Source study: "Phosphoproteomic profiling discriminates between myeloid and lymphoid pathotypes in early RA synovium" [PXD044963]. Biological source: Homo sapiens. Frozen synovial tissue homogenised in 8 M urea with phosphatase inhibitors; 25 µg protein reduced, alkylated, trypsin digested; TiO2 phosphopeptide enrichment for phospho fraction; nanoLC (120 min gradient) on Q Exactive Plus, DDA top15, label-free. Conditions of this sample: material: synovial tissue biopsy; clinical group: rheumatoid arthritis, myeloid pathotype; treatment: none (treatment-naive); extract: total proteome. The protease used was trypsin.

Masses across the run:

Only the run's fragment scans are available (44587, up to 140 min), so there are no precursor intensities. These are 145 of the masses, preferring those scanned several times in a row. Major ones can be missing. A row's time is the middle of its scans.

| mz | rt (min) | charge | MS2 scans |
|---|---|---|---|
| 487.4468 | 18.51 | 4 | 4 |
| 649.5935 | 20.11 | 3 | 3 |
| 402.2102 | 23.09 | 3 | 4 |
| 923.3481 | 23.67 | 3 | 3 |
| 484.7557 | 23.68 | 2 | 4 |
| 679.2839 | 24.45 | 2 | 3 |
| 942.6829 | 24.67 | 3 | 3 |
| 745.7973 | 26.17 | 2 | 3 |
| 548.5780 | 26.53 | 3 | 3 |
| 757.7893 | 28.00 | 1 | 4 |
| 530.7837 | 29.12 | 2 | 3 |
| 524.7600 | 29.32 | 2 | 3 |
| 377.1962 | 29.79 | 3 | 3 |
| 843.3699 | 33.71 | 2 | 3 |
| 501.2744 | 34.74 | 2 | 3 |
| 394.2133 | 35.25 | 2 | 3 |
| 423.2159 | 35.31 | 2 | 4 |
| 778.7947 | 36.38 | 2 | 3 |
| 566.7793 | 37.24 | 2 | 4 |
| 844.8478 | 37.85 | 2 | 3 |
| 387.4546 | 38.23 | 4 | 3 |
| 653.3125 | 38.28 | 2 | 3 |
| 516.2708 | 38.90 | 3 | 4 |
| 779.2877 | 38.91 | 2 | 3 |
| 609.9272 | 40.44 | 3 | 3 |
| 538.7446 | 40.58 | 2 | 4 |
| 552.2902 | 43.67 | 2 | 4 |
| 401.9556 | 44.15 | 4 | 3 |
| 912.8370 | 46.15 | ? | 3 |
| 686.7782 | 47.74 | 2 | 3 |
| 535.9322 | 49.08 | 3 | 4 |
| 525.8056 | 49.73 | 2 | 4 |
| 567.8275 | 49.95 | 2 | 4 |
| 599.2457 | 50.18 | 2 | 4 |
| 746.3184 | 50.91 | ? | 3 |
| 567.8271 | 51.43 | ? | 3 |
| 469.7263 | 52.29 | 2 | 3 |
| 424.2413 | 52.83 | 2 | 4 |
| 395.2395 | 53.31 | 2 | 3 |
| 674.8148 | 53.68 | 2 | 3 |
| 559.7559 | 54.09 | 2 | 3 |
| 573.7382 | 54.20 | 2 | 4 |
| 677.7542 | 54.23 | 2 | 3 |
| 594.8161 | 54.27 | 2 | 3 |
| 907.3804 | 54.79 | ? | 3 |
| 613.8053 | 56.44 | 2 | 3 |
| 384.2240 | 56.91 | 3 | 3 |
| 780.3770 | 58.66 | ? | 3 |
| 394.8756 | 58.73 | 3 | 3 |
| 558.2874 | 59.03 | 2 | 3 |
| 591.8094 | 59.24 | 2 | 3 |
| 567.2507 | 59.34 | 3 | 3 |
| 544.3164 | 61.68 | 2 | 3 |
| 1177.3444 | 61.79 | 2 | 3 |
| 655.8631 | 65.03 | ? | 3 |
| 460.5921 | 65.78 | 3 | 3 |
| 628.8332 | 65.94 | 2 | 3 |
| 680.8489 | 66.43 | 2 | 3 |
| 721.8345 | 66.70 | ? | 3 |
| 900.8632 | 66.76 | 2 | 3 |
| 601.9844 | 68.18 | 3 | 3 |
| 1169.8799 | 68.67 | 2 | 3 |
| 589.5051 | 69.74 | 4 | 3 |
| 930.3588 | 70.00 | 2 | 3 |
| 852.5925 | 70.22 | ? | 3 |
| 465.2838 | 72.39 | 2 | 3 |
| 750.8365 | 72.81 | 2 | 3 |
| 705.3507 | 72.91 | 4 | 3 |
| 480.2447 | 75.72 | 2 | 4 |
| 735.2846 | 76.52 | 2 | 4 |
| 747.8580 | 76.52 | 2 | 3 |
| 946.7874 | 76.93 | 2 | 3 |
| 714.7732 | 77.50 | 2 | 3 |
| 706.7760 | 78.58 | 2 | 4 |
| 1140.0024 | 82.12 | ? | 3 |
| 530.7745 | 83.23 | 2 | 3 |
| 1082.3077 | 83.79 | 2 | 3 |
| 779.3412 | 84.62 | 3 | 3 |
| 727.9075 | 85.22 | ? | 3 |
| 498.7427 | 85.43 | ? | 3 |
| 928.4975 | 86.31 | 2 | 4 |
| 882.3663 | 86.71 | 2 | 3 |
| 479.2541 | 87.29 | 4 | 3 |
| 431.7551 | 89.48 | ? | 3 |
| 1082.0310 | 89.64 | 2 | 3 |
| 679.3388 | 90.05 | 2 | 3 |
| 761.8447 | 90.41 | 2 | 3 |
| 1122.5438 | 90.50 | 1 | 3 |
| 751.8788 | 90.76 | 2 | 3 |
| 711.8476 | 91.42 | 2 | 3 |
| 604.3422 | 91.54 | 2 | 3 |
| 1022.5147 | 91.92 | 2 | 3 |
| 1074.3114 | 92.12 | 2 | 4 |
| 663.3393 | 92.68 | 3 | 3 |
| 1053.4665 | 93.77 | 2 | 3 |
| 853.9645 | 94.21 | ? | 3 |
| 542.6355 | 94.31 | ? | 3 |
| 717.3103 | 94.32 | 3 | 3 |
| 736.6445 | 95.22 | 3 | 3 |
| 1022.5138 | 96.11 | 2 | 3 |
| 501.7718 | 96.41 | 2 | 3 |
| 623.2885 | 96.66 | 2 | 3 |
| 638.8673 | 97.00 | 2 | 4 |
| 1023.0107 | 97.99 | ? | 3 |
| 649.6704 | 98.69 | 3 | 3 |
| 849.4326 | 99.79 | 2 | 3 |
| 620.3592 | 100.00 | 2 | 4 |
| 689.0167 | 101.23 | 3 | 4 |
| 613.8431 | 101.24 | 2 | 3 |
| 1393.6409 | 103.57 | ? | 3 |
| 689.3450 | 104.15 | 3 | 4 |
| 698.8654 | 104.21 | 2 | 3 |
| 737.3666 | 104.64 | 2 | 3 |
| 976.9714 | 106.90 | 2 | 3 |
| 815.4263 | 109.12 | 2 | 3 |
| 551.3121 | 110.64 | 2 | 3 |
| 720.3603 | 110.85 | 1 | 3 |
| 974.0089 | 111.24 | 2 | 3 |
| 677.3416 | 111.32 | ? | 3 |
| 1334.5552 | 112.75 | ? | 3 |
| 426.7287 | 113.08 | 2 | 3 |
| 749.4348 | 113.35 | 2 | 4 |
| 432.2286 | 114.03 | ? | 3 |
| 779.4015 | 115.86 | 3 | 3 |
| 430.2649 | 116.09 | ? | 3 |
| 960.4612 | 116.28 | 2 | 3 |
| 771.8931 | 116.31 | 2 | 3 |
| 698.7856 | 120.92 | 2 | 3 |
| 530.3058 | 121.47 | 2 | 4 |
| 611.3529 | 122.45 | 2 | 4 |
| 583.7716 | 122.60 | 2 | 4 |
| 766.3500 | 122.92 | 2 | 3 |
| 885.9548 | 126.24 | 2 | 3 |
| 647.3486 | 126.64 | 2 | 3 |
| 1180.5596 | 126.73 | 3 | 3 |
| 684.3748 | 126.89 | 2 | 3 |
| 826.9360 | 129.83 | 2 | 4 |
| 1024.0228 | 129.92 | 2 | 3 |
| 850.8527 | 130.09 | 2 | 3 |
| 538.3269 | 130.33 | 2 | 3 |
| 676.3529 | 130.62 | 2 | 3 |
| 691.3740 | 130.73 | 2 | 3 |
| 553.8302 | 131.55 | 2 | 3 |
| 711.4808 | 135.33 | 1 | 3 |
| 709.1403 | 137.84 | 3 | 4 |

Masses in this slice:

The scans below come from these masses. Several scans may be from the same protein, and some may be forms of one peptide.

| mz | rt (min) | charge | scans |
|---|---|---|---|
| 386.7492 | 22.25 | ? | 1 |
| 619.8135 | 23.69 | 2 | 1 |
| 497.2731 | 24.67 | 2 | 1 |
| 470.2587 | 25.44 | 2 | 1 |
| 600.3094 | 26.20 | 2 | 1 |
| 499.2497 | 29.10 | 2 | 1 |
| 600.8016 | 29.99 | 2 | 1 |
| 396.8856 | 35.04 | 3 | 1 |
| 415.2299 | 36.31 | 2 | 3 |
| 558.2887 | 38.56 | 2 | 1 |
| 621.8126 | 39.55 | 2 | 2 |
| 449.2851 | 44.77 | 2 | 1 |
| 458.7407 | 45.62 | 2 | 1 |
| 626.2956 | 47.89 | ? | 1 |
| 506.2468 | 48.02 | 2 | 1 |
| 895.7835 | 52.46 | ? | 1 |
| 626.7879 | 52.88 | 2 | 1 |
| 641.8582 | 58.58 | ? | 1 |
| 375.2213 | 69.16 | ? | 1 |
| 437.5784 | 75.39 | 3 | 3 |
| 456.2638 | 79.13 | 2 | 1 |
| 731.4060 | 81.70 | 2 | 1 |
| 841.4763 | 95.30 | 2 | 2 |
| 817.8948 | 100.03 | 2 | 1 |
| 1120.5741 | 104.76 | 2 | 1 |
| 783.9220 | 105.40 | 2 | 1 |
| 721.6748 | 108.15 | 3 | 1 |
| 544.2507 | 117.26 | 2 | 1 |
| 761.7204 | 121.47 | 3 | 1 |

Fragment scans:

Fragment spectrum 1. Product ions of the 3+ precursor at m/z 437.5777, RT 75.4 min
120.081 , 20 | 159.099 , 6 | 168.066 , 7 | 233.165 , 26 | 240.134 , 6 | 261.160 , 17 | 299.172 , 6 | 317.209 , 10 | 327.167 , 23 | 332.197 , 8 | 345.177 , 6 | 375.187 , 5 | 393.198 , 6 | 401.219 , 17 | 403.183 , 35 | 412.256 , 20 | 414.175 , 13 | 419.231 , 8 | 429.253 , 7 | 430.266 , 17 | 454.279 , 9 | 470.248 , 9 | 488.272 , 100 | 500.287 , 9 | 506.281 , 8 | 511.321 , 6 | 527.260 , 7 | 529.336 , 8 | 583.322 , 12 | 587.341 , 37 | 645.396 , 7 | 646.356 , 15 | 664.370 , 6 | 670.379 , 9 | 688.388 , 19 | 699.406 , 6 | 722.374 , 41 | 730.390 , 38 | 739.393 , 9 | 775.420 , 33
Best candidate: SLAELRIHENK with an M+1 precursor (0.30); alternatively other (0.70)
Identified fragments: 261.160 is y2 | 527.260 is y4 | 670.379 is b6

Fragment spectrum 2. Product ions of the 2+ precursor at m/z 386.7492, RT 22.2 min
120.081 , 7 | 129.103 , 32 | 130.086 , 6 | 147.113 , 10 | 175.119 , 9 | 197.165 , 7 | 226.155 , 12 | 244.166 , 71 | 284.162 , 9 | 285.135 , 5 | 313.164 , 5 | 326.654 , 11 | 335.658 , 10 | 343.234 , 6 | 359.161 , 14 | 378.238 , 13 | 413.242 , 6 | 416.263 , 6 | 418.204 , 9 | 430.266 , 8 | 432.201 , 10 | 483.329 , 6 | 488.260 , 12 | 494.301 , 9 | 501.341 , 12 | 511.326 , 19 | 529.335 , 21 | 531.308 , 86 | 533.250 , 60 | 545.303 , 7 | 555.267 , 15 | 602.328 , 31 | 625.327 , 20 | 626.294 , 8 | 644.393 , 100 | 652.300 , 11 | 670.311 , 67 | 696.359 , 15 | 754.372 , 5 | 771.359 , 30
Best candidate: KLSTVPK (0.99)
Identified fragments: 129.103 is y1-H2O | 130.086 is y1-NH3 | 147.113 is y1 | 226.155 is y2-H2O | 244.166 is y2 | 343.234 is y3 | 378.238 is precursor-NH3++ | 413.242 is b4-NH3 | 430.266 is b4 | 501.341 is a5 | 511.326 is b5-H2O | 529.335 is b5 | 531.308 is y5 | 644.393 is y6

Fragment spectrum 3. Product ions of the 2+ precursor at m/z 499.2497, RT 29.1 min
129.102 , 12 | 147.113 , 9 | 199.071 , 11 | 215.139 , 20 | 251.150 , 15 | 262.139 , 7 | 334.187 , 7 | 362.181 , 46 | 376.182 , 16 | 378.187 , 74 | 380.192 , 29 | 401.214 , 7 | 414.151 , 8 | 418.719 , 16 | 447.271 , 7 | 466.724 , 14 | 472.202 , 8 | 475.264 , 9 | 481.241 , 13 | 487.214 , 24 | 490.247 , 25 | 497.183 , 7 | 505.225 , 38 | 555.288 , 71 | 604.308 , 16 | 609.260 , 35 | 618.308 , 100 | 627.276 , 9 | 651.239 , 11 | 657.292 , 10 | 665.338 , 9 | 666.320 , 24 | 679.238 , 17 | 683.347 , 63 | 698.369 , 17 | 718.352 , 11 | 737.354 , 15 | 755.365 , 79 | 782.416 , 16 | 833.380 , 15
Best candidate: EIHLENN[Deamidated]K (0.99)
Identified fragments: 129.102 is y1-H2O | 147.113 is y1 | 215.139 is a2 | 251.150 is int. IH | 262.139 is y2 | 362.181 is b3-H2O | 376.182 is y3 | 378.187 is y6++ | 380.192 is b3 | 472.202 is int. LENN[Deamidated] | 475.264 is b4-H2O | 487.214 is y4-H2O | 490.247 is precursor-H2O++ | 505.225 is y4 | 604.308 is b5-H2O | 618.308 is y5 | 718.352 is b6-H2O | 737.354 is y6-H2O | 755.365 is y6 | 833.380 is b7-H2O

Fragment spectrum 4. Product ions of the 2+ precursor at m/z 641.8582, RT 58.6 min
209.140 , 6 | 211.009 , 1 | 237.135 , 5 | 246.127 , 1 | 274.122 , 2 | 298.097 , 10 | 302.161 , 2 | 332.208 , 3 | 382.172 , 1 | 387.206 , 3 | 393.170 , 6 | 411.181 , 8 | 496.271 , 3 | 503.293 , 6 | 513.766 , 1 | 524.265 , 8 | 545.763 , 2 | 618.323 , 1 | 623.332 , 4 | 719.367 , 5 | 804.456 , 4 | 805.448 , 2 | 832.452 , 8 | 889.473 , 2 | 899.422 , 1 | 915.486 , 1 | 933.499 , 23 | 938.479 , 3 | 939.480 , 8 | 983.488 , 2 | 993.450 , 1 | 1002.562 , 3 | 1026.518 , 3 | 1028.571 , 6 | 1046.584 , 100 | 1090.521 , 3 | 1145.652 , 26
Best candidate: HVLTLTDQVTR (0.99)
Identified fragments: 209.140 is a2 | 237.135 is b2 | 332.208 is b3-H2O | 503.293 is y4 | 618.323 is y5 | 719.367 is y6 | 832.452 is y7 | 915.486 is y8-H2O | 933.499 is y8 | 1028.571 is y9-H2O | 1046.584 is y9 | 1145.652 is y10

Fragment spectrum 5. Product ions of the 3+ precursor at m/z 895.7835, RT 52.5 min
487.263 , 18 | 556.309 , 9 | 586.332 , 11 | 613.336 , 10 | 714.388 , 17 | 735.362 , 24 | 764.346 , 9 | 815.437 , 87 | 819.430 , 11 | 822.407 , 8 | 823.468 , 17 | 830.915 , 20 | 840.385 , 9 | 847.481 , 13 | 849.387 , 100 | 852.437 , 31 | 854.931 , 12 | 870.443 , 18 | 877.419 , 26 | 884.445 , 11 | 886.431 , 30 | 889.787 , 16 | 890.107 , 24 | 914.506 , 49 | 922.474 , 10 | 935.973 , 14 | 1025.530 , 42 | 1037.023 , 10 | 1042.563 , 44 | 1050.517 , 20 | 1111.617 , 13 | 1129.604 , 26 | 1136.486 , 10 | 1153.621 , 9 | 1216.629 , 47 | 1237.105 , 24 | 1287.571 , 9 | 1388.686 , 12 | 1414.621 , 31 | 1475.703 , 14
Best candidate: VLEDRPLSDKGSGDSSQVTQVSPQR (0.99)
Identified fragments: 487.263 is y4 | 586.332 is y5 | 613.336 is b5 | 714.388 is y6 | 735.362 is b14++ | 815.437 is y7 | 822.407 is b16++ | 823.468 is b7 | 830.915 is y16++ | 877.419 is b17-H2O++ | 886.431 is b17++ | 889.787 is precursor-H2O+++ | 890.107 is precursor-NH3+++ | 914.506 is y8 | 935.973 is b18++ | 1025.530 is b9 | 1037.023 is y20++ | 1042.563 is y9 | 1050.517 is b20++ | 1129.604 is y10 | 1153.621 is b10 | 1216.629 is y11 | 1237.105 is y23++ | 1388.686 is y13 | 1475.703 is y14

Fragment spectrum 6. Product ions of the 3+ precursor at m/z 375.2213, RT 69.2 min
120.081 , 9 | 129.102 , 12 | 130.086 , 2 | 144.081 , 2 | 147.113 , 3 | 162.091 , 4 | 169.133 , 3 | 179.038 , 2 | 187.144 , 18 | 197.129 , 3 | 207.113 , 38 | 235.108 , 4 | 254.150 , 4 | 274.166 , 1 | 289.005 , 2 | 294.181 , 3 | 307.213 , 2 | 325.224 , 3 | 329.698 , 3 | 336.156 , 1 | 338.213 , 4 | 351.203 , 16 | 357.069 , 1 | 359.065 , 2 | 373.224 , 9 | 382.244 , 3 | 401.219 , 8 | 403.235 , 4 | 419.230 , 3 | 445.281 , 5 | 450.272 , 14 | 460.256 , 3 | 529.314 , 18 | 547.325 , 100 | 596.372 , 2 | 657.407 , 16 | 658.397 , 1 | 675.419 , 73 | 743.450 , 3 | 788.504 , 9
Best candidate: SFTIKPVGFK (0.99)
Identified fragments: 120.081 is imm(F) | 129.102 is y1-H2O | 130.086 is y1-NH3 | 147.113 is y1 | 169.133 is int. PV-CO | 197.129 is int. PV | 207.113 is a2 | 235.108 is b2 | 254.150 is int. PVG | 274.166 is y5++ | 294.181 is y2 | 325.224 is int. KPV | 329.698 is y6-NH3++ | 336.156 is b3 | 338.213 is y6++ | 351.203 is y3 | 382.244 is int. KPVG | 401.219 is int. PVGF | 445.281 is y8++ | 450.272 is y4 | 547.325 is y5 | 658.397 is y6-NH3 | 675.419 is y6 | 788.504 is y7

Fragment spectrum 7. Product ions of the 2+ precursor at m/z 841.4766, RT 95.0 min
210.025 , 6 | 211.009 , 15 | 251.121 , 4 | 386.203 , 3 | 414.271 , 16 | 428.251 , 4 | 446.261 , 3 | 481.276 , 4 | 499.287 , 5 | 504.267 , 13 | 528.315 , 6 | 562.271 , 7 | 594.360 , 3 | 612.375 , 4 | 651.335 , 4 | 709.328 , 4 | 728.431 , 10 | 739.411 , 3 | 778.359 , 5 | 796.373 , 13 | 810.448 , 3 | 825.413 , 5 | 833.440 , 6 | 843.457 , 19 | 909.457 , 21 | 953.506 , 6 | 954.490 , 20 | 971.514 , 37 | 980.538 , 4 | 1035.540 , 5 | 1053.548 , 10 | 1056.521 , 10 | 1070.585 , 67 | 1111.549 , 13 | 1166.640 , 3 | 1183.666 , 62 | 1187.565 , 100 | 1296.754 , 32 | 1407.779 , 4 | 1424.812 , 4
Best candidate: ASVQLLVQDSLNPAVK (0.99)
Identified fragments: 386.203 is b4 | 414.271 is y4 | 428.251 is int. SVQL | 481.276 is b5-H2O | 499.287 is b5 | 528.315 is y5 | 594.360 is b6-H2O | 612.375 is b6 | 728.431 is y7 | 843.457 is y8 | 953.506 is y9-H2O | 954.490 is y9-NH3 | 971.514 is y9 | 1070.585 is y10 | 1166.640 is y11-NH3 | 1183.666 is y11 | 1296.754 is y12 | 1407.779 is y13-NH3 | 1424.812 is y13

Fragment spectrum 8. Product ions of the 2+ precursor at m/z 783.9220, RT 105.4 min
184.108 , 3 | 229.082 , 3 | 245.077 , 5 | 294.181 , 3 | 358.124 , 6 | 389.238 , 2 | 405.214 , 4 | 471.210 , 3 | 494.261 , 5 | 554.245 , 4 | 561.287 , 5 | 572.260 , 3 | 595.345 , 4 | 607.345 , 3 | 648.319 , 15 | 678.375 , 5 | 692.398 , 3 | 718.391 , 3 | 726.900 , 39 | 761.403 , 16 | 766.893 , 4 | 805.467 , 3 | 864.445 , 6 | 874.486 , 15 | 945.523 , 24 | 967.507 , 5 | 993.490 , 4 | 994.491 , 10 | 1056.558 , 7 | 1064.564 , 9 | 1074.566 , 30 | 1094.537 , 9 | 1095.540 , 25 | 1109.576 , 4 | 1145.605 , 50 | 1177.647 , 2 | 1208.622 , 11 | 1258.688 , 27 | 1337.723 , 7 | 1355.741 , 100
Best candidate: NPPLAEALLSGDLEK (0.99)
Identified fragments: 184.108 is a2 | 389.238 is y3 | 405.214 is b4-NH3 | 561.287 is y5 | 595.345 is int. PLAEAL | 648.319 is y6 | 678.375 is y13++ | 718.391 is y14-NH3++ | 726.900 is y14++ | 761.403 is y7 | 874.486 is y8 | 945.523 is y9 | 1056.558 is y10-H2O | 1074.566 is y10 | 1145.605 is y11 | 1258.688 is y12 | 1337.723 is y13-H2O | 1355.741 is y13

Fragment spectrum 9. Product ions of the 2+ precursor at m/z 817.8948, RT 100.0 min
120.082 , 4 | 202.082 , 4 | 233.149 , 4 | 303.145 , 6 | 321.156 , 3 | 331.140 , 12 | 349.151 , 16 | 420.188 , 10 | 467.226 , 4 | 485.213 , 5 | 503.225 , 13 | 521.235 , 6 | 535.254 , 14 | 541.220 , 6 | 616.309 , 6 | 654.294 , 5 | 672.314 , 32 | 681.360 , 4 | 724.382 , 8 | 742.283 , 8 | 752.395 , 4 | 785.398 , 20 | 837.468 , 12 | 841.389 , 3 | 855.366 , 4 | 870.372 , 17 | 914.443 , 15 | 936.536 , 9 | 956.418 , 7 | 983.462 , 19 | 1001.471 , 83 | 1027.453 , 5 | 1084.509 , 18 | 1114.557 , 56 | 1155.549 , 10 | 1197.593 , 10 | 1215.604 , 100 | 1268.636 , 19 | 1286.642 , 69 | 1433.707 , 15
Best candidate: GTFSQLSELHC[Carbamidomethyl]DKL (0.90)
Identified fragments: 120.082 is imm(F) | 467.226 is int. SELH | 503.225 is b5-H2O | 521.235 is b5 | 535.254 is y4 | 541.220 is int. HC[Carbamidomethyl]DK | 616.309 is b6-H2O | 672.314 is y5 | 785.398 is y6 | 914.443 is y7 | 983.462 is y8-H2O | 1001.471 is y8 | 1114.557 is y9

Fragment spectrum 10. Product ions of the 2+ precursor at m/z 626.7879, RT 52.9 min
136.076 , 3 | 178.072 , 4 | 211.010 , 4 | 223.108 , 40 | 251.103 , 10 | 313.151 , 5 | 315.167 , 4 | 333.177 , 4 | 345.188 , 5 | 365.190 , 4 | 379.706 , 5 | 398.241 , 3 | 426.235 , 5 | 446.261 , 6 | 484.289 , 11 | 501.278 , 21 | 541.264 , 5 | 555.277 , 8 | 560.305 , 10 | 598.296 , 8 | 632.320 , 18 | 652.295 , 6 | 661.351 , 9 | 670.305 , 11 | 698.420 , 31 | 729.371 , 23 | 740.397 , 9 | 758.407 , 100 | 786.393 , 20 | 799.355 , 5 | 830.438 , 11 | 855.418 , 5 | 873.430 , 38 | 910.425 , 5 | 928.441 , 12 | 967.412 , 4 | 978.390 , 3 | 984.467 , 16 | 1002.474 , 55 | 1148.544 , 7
Best candidate: SYEDPTNIQ[Deamidated]GK (0.98)
Identified fragments: 136.076 is imm(Y) | 223.108 is a2 | 251.103 is b2 | 313.151 is int. PTN | 315.167 is y3-H2O | 333.177 is y3 | 379.706 is y7++ | 426.235 is int. PTNI | 446.261 is y4 | 555.277 is int. PTNIQ[Deamidated] | 560.305 is y5 | 661.351 is y6 | 740.397 is y7-H2O | 758.407 is y7 | 855.418 is y8-H2O | 873.430 is y8 | 984.467 is y9-H2O | 1002.474 is y9

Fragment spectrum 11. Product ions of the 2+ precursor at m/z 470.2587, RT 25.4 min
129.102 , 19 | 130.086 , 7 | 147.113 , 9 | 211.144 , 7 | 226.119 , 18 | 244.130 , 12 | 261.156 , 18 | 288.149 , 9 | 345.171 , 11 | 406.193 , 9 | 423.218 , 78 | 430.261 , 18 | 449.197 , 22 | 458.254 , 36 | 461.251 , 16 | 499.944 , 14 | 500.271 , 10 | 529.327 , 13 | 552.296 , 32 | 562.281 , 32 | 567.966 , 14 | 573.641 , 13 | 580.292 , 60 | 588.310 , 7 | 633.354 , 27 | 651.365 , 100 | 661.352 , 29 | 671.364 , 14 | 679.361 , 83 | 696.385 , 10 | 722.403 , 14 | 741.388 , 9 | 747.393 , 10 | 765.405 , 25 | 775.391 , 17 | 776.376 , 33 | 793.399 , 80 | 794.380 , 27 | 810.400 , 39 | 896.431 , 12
Best candidate: RM[Oxidation]YIVNK (0.90)
Identified fragments: 129.102 is y1-H2O | 130.086 is y1-NH3 | 147.113 is y1 | 244.130 is y2-NH3 | 261.156 is y2 | 449.197 is b3-H2O | 461.251 is precursor-H2O++ | 552.296 is a4 | 562.281 is b4-H2O | 580.292 is b4 | 651.365 is a5 | 661.352 is b5-H2O | 679.361 is b5 | 765.405 is a6 | 775.391 is b6-H2O | 776.376 is b6-NH3 | 793.399 is b6

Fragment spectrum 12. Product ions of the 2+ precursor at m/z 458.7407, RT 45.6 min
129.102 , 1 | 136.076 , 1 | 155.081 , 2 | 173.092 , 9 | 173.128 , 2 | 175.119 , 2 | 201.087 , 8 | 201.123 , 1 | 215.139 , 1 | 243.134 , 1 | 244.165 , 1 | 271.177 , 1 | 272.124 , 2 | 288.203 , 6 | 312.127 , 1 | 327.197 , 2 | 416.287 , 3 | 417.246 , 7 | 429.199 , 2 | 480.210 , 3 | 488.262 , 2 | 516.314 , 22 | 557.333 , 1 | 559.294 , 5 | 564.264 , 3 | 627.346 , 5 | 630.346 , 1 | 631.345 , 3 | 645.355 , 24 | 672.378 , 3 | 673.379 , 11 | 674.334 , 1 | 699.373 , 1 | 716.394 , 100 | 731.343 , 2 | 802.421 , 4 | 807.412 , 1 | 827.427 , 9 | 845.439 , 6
Best candidate: AEAQ[Deamidated]VELR (0.99)
Identified fragments: 173.092 is a2 | 175.119 is y1 | 201.087 is b2 | 215.139 is int. EL-CO | 243.134 is int. EL | 271.177 is y2-NH3 | 272.124 is b3 | 288.203 is y2 | 417.246 is y3 | 429.199 is int. EAQ[Deamidated]V | 516.314 is y4 | 627.346 is y5-H2O | 645.355 is y5 | 699.373 is y6-NH3 | 716.394 is y6 | 827.427 is y7-H2O | 845.439 is y7

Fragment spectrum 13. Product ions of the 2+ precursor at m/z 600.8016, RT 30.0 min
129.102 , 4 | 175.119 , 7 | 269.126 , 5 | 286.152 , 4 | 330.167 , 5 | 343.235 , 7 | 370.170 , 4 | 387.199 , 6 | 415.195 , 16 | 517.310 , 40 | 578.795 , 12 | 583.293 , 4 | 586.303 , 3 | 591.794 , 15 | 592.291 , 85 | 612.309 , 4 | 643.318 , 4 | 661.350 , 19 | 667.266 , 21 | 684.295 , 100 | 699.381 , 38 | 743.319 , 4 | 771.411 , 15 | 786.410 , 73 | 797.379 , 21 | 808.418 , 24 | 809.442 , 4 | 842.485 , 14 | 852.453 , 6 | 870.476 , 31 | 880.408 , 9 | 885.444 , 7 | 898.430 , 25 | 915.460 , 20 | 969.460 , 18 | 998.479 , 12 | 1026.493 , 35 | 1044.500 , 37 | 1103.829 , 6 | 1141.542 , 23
Best candidate: REEPGN[Deamidated]ITQR (0.99)
Identified fragments: 175.119 is y1 | 269.126 is b2-NH3 | 286.152 is b2 | 330.167 is int. N[Deamidated]IT | 387.199 is a3 | 415.195 is b3 | 517.310 is y4 | 591.794 is precursor-H2O++ | 592.291 is precursor-NH3++ | 667.266 is b6-NH3 | 684.295 is b6 | 786.410 is y7 | 797.379 is b7 | 880.408 is b8-H2O | 898.430 is b8 | 915.460 is y8 | 1026.493 is b9 | 1044.500 is y9

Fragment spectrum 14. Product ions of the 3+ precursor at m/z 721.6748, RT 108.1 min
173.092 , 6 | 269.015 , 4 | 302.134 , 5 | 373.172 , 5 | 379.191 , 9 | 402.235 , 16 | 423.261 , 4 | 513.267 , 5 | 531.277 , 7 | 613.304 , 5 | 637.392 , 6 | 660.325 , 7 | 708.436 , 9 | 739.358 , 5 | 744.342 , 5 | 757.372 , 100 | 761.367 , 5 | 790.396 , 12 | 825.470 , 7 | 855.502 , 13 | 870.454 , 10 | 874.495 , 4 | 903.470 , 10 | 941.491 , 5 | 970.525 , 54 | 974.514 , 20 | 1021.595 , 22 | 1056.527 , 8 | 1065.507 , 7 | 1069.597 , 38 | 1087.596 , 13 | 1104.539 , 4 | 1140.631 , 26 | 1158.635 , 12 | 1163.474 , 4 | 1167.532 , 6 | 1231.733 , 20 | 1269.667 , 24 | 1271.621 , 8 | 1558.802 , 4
Best candidate: NGMTLLMMGSADALPEEPSAK (0.90)
Identified fragments: 379.191 is y7++ | 402.235 is y4 | 513.267 is y5-H2O | 531.277 is y5 | 613.304 is b6-NH3 | 660.325 is y6 | 739.358 is y7-H2O | 744.342 is b7-NH3 | 757.372 is y7 | 761.367 is b7 | 870.454 is y8 | 941.491 is y9 | 1056.527 is y10 | 1271.621 is y13

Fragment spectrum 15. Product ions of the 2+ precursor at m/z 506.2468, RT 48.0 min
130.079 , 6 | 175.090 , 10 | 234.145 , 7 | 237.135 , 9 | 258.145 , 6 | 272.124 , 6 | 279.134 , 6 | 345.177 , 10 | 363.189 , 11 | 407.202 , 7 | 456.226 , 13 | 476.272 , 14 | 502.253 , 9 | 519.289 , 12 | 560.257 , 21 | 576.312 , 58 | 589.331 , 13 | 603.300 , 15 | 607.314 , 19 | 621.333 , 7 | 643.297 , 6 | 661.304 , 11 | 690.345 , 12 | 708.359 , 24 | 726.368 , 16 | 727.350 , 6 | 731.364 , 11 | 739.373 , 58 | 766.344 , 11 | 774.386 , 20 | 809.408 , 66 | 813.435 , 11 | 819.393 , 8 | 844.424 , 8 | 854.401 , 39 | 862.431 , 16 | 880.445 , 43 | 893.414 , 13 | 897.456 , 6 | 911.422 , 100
Best candidate: MATTMIQ[Deamidated]SK (0.99)
Identified fragments: 175.090 is a2 | 234.145 is y2 | 345.177 is y3-H2O | 363.189 is y3 | 476.272 is y4 | 607.314 is y5 | 690.345 is y6-H2O | 708.359 is y6 | 809.408 is y7 | 862.431 is y8-H2O | 880.445 is y8

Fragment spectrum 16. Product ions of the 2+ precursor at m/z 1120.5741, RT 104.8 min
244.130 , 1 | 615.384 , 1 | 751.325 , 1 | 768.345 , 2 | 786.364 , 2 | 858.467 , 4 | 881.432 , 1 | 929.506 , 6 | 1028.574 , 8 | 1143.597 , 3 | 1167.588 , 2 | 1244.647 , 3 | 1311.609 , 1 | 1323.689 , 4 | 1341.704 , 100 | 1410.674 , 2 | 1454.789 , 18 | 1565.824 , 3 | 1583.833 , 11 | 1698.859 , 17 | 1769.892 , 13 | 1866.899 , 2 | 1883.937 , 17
Best candidate: TAAINADELPTDVAGGEVLLDR (0.99)
Identified fragments: 244.130 is b3 | 615.384 is y5 | 786.364 is b8 | 858.467 is y8 | 881.432 is b9-H2O | 929.506 is y9 | 1028.574 is y10 | 1143.597 is y11 | 1244.647 is y12 | 1323.689 is y13-H2O | 1341.704 is y13 | 1454.789 is y14 | 1565.824 is y15-H2O | 1583.833 is y15 | 1698.859 is y16 | 1769.892 is y17 | 1866.899 is y18-NH3 | 1883.937 is y18

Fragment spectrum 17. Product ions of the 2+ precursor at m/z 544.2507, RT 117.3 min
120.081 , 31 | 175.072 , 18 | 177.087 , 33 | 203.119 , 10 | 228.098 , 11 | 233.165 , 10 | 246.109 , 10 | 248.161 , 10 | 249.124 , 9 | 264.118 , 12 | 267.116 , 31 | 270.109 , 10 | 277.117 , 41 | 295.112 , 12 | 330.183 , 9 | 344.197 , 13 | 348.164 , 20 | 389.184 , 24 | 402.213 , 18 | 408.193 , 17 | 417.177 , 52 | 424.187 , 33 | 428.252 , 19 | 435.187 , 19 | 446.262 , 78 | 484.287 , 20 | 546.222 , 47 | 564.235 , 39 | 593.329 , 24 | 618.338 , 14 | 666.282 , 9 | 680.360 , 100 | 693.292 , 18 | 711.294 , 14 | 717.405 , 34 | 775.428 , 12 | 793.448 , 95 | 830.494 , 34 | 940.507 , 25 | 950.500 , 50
Best candidate: ESAFEFLSSA (0.95)
Identified fragments: 120.081 is imm(F) | 177.087 is y2 | 246.109 is y3-H2O | 264.118 is y3 | 270.109 is b3-H2O | 417.177 is b4-H2O | 424.187 is int. FEF | 435.187 is b4 | 546.222 is b5-H2O | 564.235 is b5 | 693.292 is b6-H2O | 711.294 is b6
Apparently also in the isolation window: M[Oxidation]FLSFPTTK, charge 2, m/z 544.28; its peaks: 248.161 is y2 | 295.112 is b2 | 408.193 is b3 | 446.262 is y4 | 593.329 is y5 | 680.360 is y6 | 793.448 is y7

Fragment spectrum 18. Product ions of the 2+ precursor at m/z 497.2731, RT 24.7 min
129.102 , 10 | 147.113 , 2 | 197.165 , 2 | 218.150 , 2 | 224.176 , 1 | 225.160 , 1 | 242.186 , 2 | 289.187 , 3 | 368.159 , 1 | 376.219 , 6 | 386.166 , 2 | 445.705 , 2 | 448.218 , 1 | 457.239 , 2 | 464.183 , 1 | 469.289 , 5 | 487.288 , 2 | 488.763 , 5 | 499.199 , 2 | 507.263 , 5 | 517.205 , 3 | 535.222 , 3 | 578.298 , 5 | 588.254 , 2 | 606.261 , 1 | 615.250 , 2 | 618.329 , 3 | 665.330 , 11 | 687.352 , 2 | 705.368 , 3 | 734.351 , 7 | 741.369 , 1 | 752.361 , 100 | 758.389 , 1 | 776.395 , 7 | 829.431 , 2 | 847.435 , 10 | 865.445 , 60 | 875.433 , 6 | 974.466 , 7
Best candidate: KLSSAMSAAK (0.99)
Identified fragments: 129.102 is y1-H2O | 147.113 is y1 | 218.150 is y2 | 224.176 is b2-H2O | 225.160 is b2-NH3 | 242.186 is b2 | 289.187 is y3 | 376.219 is y4 | 487.288 is b5 | 488.763 is precursor-NH3++ | 507.263 is y5 | 578.298 is y6 | 618.329 is b6 | 665.330 is y7 | 687.352 is b7-H2O | 734.351 is y8-H2O | 752.361 is y8 | 758.389 is b8-H2O | 776.395 is b8 | 829.431 is b9-H2O | 847.435 is b9 | 865.445 is y9

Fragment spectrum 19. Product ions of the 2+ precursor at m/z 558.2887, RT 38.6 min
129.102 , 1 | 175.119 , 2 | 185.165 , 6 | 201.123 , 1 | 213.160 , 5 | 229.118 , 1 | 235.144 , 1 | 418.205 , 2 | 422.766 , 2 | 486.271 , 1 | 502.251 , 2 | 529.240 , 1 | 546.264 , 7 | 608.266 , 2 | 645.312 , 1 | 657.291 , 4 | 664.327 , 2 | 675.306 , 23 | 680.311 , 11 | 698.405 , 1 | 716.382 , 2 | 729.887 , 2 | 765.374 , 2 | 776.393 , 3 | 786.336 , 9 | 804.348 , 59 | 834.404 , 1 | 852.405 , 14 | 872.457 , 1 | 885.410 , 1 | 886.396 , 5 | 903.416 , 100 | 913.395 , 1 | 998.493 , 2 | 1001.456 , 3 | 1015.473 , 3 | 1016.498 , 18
Best candidate: VLVEQ[Deamidated]QQDR (0.99)
Identified fragments: 175.119 is y1 | 185.165 is a2 | 201.123 is int. VE-CO | 213.160 is b2 | 229.118 is int. VE | 418.205 is y3 | 529.240 is y4-NH3 | 546.264 is y4 | 657.291 is y5-H2O | 675.306 is y5 | 786.336 is y6-H2O | 804.348 is y6 | 885.410 is y7-H2O | 886.396 is y7-NH3 | 903.416 is y7 | 998.493 is y8-H2O | 1016.498 is y8

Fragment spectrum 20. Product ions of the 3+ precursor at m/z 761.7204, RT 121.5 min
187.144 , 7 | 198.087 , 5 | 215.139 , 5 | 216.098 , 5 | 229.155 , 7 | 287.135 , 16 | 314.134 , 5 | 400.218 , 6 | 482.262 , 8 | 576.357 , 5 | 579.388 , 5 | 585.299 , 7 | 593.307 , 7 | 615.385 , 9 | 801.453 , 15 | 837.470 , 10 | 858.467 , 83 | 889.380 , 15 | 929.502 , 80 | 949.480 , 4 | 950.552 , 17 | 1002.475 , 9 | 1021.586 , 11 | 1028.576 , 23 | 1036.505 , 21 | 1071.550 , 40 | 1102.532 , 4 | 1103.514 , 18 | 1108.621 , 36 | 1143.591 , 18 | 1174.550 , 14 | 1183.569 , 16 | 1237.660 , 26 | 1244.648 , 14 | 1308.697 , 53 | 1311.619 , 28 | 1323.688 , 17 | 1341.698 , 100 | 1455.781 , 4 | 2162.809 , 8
Relative to scan 16, this peptide measures about 43.01 Da heavier. The peaks in common include scan 16's y5, y8, y9, y10, y11, y12 and y13. Moved by the same mass: scan 16's b3 to 287.135.
Best candidate: [Carbamyl]-TAAINADELPTDVAGGEVLLDR (0.85); alternatively other (0.15)
Identified fragments: 198.087 is b2-H2O | 216.098 is b2 | 287.135 is b3 | 314.134 is int. PTD | 400.218 is b4 | 585.299 is b6 | 615.385 is y5 | 801.453 is y7 | 858.467 is y8 | 929.502 is y9 | 1028.576 is y10 | 1143.591 is y11 | 1244.648 is y12 | 1323.688 is y13-H2O | 1341.698 is y13

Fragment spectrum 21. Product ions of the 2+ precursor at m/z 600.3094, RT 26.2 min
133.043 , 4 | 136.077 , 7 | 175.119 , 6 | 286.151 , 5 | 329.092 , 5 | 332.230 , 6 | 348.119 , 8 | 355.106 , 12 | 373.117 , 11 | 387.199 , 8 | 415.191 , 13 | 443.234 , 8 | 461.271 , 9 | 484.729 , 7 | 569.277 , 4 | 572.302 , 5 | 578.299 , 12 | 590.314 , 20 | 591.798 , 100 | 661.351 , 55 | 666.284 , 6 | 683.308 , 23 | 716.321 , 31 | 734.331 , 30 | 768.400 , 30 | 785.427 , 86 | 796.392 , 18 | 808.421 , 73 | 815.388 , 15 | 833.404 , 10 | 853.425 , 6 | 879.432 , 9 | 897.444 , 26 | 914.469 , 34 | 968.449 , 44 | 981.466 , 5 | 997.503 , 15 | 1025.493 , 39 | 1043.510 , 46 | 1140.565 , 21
Against scan 13, this peptide measures about 0.98 Da lighter. Recurring here: scan 13's b2, b3 and y1. Moved by the same mass: scan 13's b6 to 683.308, b7 to 796.392, b8 to 897.444, b9 to 1025.493, y7 to 785.427.
Best candidate: REEPGNITQR (0.99)
Identified fragments: 175.119 is y1 | 286.151 is b2 | 387.199 is a3 | 415.191 is b3 | 591.798 is precursor-NH3++ | 666.284 is b6-NH3 | 683.308 is b6 | 768.400 is y7-NH3 | 785.427 is y7 | 796.392 is b7 | 879.432 is b8-H2O | 897.444 is b8 | 914.469 is y8 | 997.503 is a9 | 1025.493 is b9 | 1043.510 is y9
Apparently also in the isolation window: ETC[Carbamidomethyl]FAEEGKK, charge 2, m/z 599.77; its peaks: 332.230 is y3 | 461.271 is y4 | 590.314 is y5 | 661.351 is y6 | 808.421 is y7 | 968.449 is y8

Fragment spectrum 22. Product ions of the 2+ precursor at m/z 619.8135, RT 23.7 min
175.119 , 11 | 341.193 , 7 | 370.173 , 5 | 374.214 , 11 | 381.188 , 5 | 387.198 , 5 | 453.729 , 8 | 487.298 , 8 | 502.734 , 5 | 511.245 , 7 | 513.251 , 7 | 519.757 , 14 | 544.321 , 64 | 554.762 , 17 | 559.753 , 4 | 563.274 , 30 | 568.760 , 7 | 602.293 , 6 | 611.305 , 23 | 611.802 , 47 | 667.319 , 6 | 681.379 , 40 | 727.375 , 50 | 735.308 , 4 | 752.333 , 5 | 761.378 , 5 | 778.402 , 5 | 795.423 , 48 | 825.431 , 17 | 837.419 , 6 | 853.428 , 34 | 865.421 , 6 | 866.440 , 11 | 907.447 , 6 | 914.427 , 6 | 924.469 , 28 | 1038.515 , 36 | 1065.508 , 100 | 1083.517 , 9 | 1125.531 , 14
Best candidate: LSNENHGIAQR (0.99)
Identified fragments: 175.119 is y1 | 341.193 is y6++ | 374.214 is y3 | 453.729 is y8-H2O++ | 487.298 is y4 | 511.245 is y9-NH3++ | 519.757 is y9++ | 544.321 is y5 | 554.762 is y10-NH3++ | 563.274 is y10++ | 611.305 is precursor-NH3++ | 681.379 is y6 | 735.308 is b7-NH3 | 752.333 is b7 | 778.402 is y7-NH3 | 795.423 is y7 | 837.419 is a8 | 865.421 is b8 | 924.469 is y8 | 1038.515 is y9 | 1125.531 is y10

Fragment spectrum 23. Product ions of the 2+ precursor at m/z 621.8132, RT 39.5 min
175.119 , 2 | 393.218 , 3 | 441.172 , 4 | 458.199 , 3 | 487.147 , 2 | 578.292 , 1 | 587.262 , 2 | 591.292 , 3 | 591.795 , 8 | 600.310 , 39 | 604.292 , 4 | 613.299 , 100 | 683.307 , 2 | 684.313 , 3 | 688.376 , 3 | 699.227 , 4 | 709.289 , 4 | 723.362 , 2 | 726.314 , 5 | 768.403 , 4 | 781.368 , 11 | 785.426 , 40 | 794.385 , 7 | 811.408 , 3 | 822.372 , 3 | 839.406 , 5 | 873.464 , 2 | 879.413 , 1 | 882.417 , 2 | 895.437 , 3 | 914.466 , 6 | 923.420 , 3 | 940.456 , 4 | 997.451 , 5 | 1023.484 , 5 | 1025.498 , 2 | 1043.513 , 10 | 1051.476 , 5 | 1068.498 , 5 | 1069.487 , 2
Against scan 21, this peptide measures about 43.01 Da heavier. The peaks in common include that scan's y1, y7, y8 and y9. Shifted by that mass: that scan's b3 to 458.199, b6 to 726.314, b7 to 839.406, b8 to 940.456, b9 to 1068.498.
Best candidate: [Carbamyl]-REEPGNITQR (0.85); alternatively other (0.15)
Identified fragments: 175.119 is y1 | 393.218 is y7++ | 441.172 is b3-NH3 | 458.199 is b3 | 613.299 is precursor-NH3++ | 688.376 is y6 | 709.289 is b6-NH3 | 726.314 is b6 | 768.403 is y7-NH3 | 785.426 is y7 | 811.408 is a7 | 822.372 is b7-NH3 | 839.406 is b7 | 914.466 is y8 | 923.420 is b8-NH3 | 940.456 is b8 | 1025.498 is y9-H2O | 1043.513 is y9 | 1051.476 is b9-NH3 | 1068.498 is b9

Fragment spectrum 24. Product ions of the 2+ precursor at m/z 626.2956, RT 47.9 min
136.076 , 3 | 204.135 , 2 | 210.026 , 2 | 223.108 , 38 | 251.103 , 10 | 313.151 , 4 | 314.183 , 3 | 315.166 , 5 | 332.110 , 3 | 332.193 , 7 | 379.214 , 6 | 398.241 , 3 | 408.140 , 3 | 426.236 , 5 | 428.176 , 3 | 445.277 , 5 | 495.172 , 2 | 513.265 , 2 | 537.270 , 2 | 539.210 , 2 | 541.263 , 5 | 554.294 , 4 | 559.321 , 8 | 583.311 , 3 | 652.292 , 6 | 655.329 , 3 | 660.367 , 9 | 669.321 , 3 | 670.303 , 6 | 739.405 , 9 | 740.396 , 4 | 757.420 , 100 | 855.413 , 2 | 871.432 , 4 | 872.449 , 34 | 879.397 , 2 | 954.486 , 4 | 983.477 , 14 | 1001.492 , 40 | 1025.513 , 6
Against scan 10, the neutral mass is about 0.98 Da lighter. The peaks in common include that scan's b2. Moved by the same mass: that scan's y3 to 332.193, y4 to 445.277, y5 to 559.321, y6 to 660.367, y7 to 757.420.
Best candidate: SYEDPTNIQGK (0.99)
Identified fragments: 136.076 is imm(Y) | 204.135 is y2 | 223.108 is a2 | 251.103 is b2 | 313.151 is int. PTN | 314.183 is y3-H2O | 315.166 is y3-NH3 | 332.193 is y3 | 379.214 is y7++ | 408.140 is int. YED | 426.236 is int. PTNI | 428.176 is int. DPTN | 445.277 is y4 | 495.172 is b4 | 554.294 is int. PTNIQ | 559.321 is y5 | 660.367 is y6 | 739.405 is y7-H2O | 740.396 is y7-NH3 | 757.420 is y7 | 872.449 is y8 | 983.477 is y9-H2O | 1001.492 is y9

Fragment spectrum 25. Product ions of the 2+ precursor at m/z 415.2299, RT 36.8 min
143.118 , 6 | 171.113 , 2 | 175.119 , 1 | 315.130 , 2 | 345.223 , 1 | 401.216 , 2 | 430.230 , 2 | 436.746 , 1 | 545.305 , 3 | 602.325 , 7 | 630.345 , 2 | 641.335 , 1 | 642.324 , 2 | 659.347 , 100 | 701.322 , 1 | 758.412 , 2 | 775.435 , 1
Best candidate: AVGGEALGR (0.99)
Identified fragments: 143.118 is a2 | 171.113 is b2 | 175.119 is y1 | 315.130 is int. GGEA | 345.223 is y3 | 545.305 is y5 | 602.325 is y6 | 641.335 is y7-H2O | 642.324 is y7-NH3 | 659.347 is y7 | 758.412 is y8

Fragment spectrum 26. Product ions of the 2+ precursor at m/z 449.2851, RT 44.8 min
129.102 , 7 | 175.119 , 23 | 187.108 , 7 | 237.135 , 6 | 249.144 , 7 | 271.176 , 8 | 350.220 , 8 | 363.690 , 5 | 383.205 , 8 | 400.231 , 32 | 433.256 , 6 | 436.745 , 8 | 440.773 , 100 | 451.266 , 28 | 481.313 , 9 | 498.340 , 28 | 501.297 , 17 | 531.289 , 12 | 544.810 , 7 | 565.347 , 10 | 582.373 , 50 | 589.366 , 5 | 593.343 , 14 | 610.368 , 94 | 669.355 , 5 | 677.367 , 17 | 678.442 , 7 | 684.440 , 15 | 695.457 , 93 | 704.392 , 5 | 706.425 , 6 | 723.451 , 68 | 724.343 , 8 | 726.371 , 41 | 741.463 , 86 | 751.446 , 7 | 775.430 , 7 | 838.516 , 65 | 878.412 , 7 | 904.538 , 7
Best candidate: RGSVPILR (0.99)
Identified fragments: 175.119 is y1 | 187.108 is int. SV | 249.144 is b5++ | 271.176 is y2-NH3 | 383.205 is b4-NH3 | 400.231 is b4 | 440.773 is precursor-NH3++ | 481.313 is y4-NH3 | 498.340 is y4 | 582.373 is a6 | 593.343 is b6-NH3 | 610.368 is b6 | 684.440 is y6 | 695.457 is a7 | 706.425 is b7-NH3 | 723.451 is b7 | 741.463 is y7

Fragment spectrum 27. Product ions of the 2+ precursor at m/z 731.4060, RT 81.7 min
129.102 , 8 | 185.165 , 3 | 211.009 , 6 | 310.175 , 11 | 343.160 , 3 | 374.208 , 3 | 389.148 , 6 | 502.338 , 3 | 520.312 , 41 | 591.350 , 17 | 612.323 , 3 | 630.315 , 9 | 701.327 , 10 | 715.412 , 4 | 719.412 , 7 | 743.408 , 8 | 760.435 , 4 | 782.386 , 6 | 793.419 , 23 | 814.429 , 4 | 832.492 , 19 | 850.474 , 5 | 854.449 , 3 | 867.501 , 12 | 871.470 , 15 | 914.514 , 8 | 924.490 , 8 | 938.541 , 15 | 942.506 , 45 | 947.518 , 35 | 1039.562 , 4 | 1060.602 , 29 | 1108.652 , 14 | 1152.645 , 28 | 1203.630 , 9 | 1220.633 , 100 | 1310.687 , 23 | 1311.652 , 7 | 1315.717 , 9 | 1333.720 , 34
Best candidate: KIC[Carbamidomethyl]LDLQAPLYK (0.90)
Identified fragments: 129.102 is y1-H2O | 310.175 is y2 | 374.208 is int. PLY | 389.148 is int. C[Carbamidomethyl]LD | 520.312 is y4 | 591.350 is y5 | 715.412 is a6 | 719.412 is y6 | 743.408 is b6 | 832.492 is y7 | 854.449 is b7-NH3 | 871.470 is b7 | 914.514 is a8 | 924.490 is b8-H2O | 942.506 is b8 | 947.518 is y8 | 1039.562 is b9 | 1060.602 is y9 | 1152.645 is b10 | 1220.633 is y10 | 1315.717 is b11 | 1333.720 is y11

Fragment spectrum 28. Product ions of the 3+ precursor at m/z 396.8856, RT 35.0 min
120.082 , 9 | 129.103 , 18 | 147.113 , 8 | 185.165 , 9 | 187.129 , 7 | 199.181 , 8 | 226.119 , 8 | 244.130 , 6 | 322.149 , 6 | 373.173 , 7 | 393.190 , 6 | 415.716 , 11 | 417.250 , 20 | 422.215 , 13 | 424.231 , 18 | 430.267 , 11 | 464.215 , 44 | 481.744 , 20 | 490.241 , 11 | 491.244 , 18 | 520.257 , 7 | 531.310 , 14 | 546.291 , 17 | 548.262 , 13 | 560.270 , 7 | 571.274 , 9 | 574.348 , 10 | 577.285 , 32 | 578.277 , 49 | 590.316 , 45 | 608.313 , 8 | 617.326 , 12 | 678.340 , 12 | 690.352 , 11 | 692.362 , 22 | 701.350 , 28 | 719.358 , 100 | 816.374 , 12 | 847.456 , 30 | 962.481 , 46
Best candidate: LIDKESENIK (0.99)
Identified fragments: 129.103 is y1-H2O | 147.113 is y1 | 199.181 is a2 | 244.130 is int. DK | 373.173 is int. DKE | 415.716 is y7-NH3++ | 424.231 is y7++ | 481.744 is y8++ | 590.316 is y5 | 701.350 is y6-H2O | 719.358 is y6 | 847.456 is y7 | 962.481 is y8

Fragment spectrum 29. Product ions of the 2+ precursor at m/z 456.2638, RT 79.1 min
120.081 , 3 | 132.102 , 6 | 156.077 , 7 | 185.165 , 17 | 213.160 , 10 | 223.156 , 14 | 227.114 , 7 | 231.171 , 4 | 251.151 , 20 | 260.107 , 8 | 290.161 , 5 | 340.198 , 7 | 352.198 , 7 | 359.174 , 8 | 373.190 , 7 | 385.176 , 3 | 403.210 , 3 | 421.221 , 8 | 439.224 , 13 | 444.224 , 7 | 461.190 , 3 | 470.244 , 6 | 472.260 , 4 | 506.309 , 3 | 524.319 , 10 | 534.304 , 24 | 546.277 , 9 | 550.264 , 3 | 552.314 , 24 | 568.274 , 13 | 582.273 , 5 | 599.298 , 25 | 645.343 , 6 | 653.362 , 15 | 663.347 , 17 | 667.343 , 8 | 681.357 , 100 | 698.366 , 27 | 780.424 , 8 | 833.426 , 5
Best candidate: HITSLEVI (0.99)
Identified fragments: 132.102 is y1 | 213.160 is y2-H2O | 223.156 is a2 | 231.171 is y2 | 251.151 is b2 | 352.198 is b3 | 421.221 is b4-H2O | 524.319 is a5 | 534.304 is b5-H2O | 552.314 is b5 | 653.362 is a6 | 663.347 is b6-H2O | 681.357 is b6 | 780.424 is b7

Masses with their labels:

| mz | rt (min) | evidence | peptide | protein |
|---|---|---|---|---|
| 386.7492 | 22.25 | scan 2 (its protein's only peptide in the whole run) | KLSTVPK | PREX1 (rests on one peptide) |
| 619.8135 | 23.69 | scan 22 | LSNENHGIAQR | ITIH2 |
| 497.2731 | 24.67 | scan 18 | KLSSAMSAAK | MDH1 |
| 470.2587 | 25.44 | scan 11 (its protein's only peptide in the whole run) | RM[Oxidation]YIVNK | MFAP5 (rests on one peptide) |
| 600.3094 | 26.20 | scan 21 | REEPGNITQR | SPTA1 |
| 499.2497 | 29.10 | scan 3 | EIHLENN[Deamidated]K | ASPN |
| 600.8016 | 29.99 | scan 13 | REEPGN[Deamidated]ITQR | SPTA1 |
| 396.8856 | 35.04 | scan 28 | LIDKESENIK | SPTA1 |
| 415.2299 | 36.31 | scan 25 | AVGGEALGR | HBD (or a close relative) |
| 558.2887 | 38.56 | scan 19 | VLVEQ[Deamidated]QQDR | DDI2 |
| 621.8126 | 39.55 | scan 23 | [Carbamyl]-REEPGNITQR | SPTA1 |
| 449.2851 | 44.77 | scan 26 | RGSVPILR | EPB42 |
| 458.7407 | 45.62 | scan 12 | AEAQ[Deamidated]VELR | ITGA2B |
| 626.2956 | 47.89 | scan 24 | SYEDPTNIQGK | SPTA1 |
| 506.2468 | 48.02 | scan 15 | MATTMIQ[Deamidated]SK | ITIH2 |
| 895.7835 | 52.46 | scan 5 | VLEDRPLSDKGSGDSSQVTQVSPQR | ITGB3 |
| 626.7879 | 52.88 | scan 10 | SYEDPTNIQ[Deamidated]GK | SPTA1 |
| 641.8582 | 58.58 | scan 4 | HVLTLTDQVTR | ITGB3 |
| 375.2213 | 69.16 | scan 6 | SFTIKPVGFK | ITGB3 |
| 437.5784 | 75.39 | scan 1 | SLAELRIHENK with an M+1 precursor (only a guess) | ASPN, if the peptide is right |
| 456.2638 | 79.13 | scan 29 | HITSLEVI | PF4 (or a close relative) |
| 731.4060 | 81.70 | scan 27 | KIC[Carbamidomethyl]LDLQAPLYK | PF4 |
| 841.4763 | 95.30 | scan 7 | ASVQLLVQDSLNPAVK | ITGA2B |
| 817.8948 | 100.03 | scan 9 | GTFSQLSELHC[Carbamidomethyl]DKL | HBD (or a close relative) |
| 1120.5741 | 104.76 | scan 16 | TAAINADELPTDVAGGEVLLDR | SPTA1 |
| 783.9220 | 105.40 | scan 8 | NPPLAEALLSGDLEK | DDI2 |
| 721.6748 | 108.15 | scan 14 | NGMTLLMMGSADALPEEPSAK | USP14 |
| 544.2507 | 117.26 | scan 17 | ESAFEFLSSA | MDH1 |
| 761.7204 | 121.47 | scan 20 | [Carbamyl]-TAAINADELPTDVAGGEVLLDR | SPTA1 |

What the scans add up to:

- Scans 4, 5 and 6: 3 peptides of Integrin beta-3 (ITGB3, P05106). These scans cover residues 89-113, 218-228 and 439-448 of its 788 residues.
- Scans 7 and 12: 2 peptides of Integrin alpha-IIb (ITGA2B, P08514). These scans cover residues 487-502 and 775-782 of its 1039 residues.
- Scans 8 and 19: 2 peptides of Protein DDI1 homolog 2 (DDI2, Q5TDH0). These scans cover residues 156-170 and 174-182 of its 399 residues.
- Scans 9 and 25: 2 peptides of Hemoglobin subunit delta (HBD, P02042). These scans cover residues 23-31 and 84-97 of its 147 residues.
- Scans 10, 13, 16, 20, 21, 23, 24 and 28: 4 peptides of Spectrin alpha chain, erythrocytic 1 (SPTA1, P02549). These scans cover residues 80-90, 390-411, 1047-1056 and 2343-2352 of its 2419 residues.
- Scans 15 and 22: 2 peptides of Inter-alpha-trypsin inhibitor heavy chain H2 (ITIH2, P19823). These scans cover residues 85-93 and 465-475 of its 946 residues.
- Scans 17 and 18: 2 peptides of Malate dehydrogenase, cytoplasmic (MDH1, P40925). These scans cover residues 239-248 and 325-334 of its 334 residues.
- Scans 27 and 29: 2 peptides of Platelet factor 4 (PF4, P02776). These scans cover residues 54-61 and 81-92 of its 101 residues. 1 of the peptides could also come from a close relative.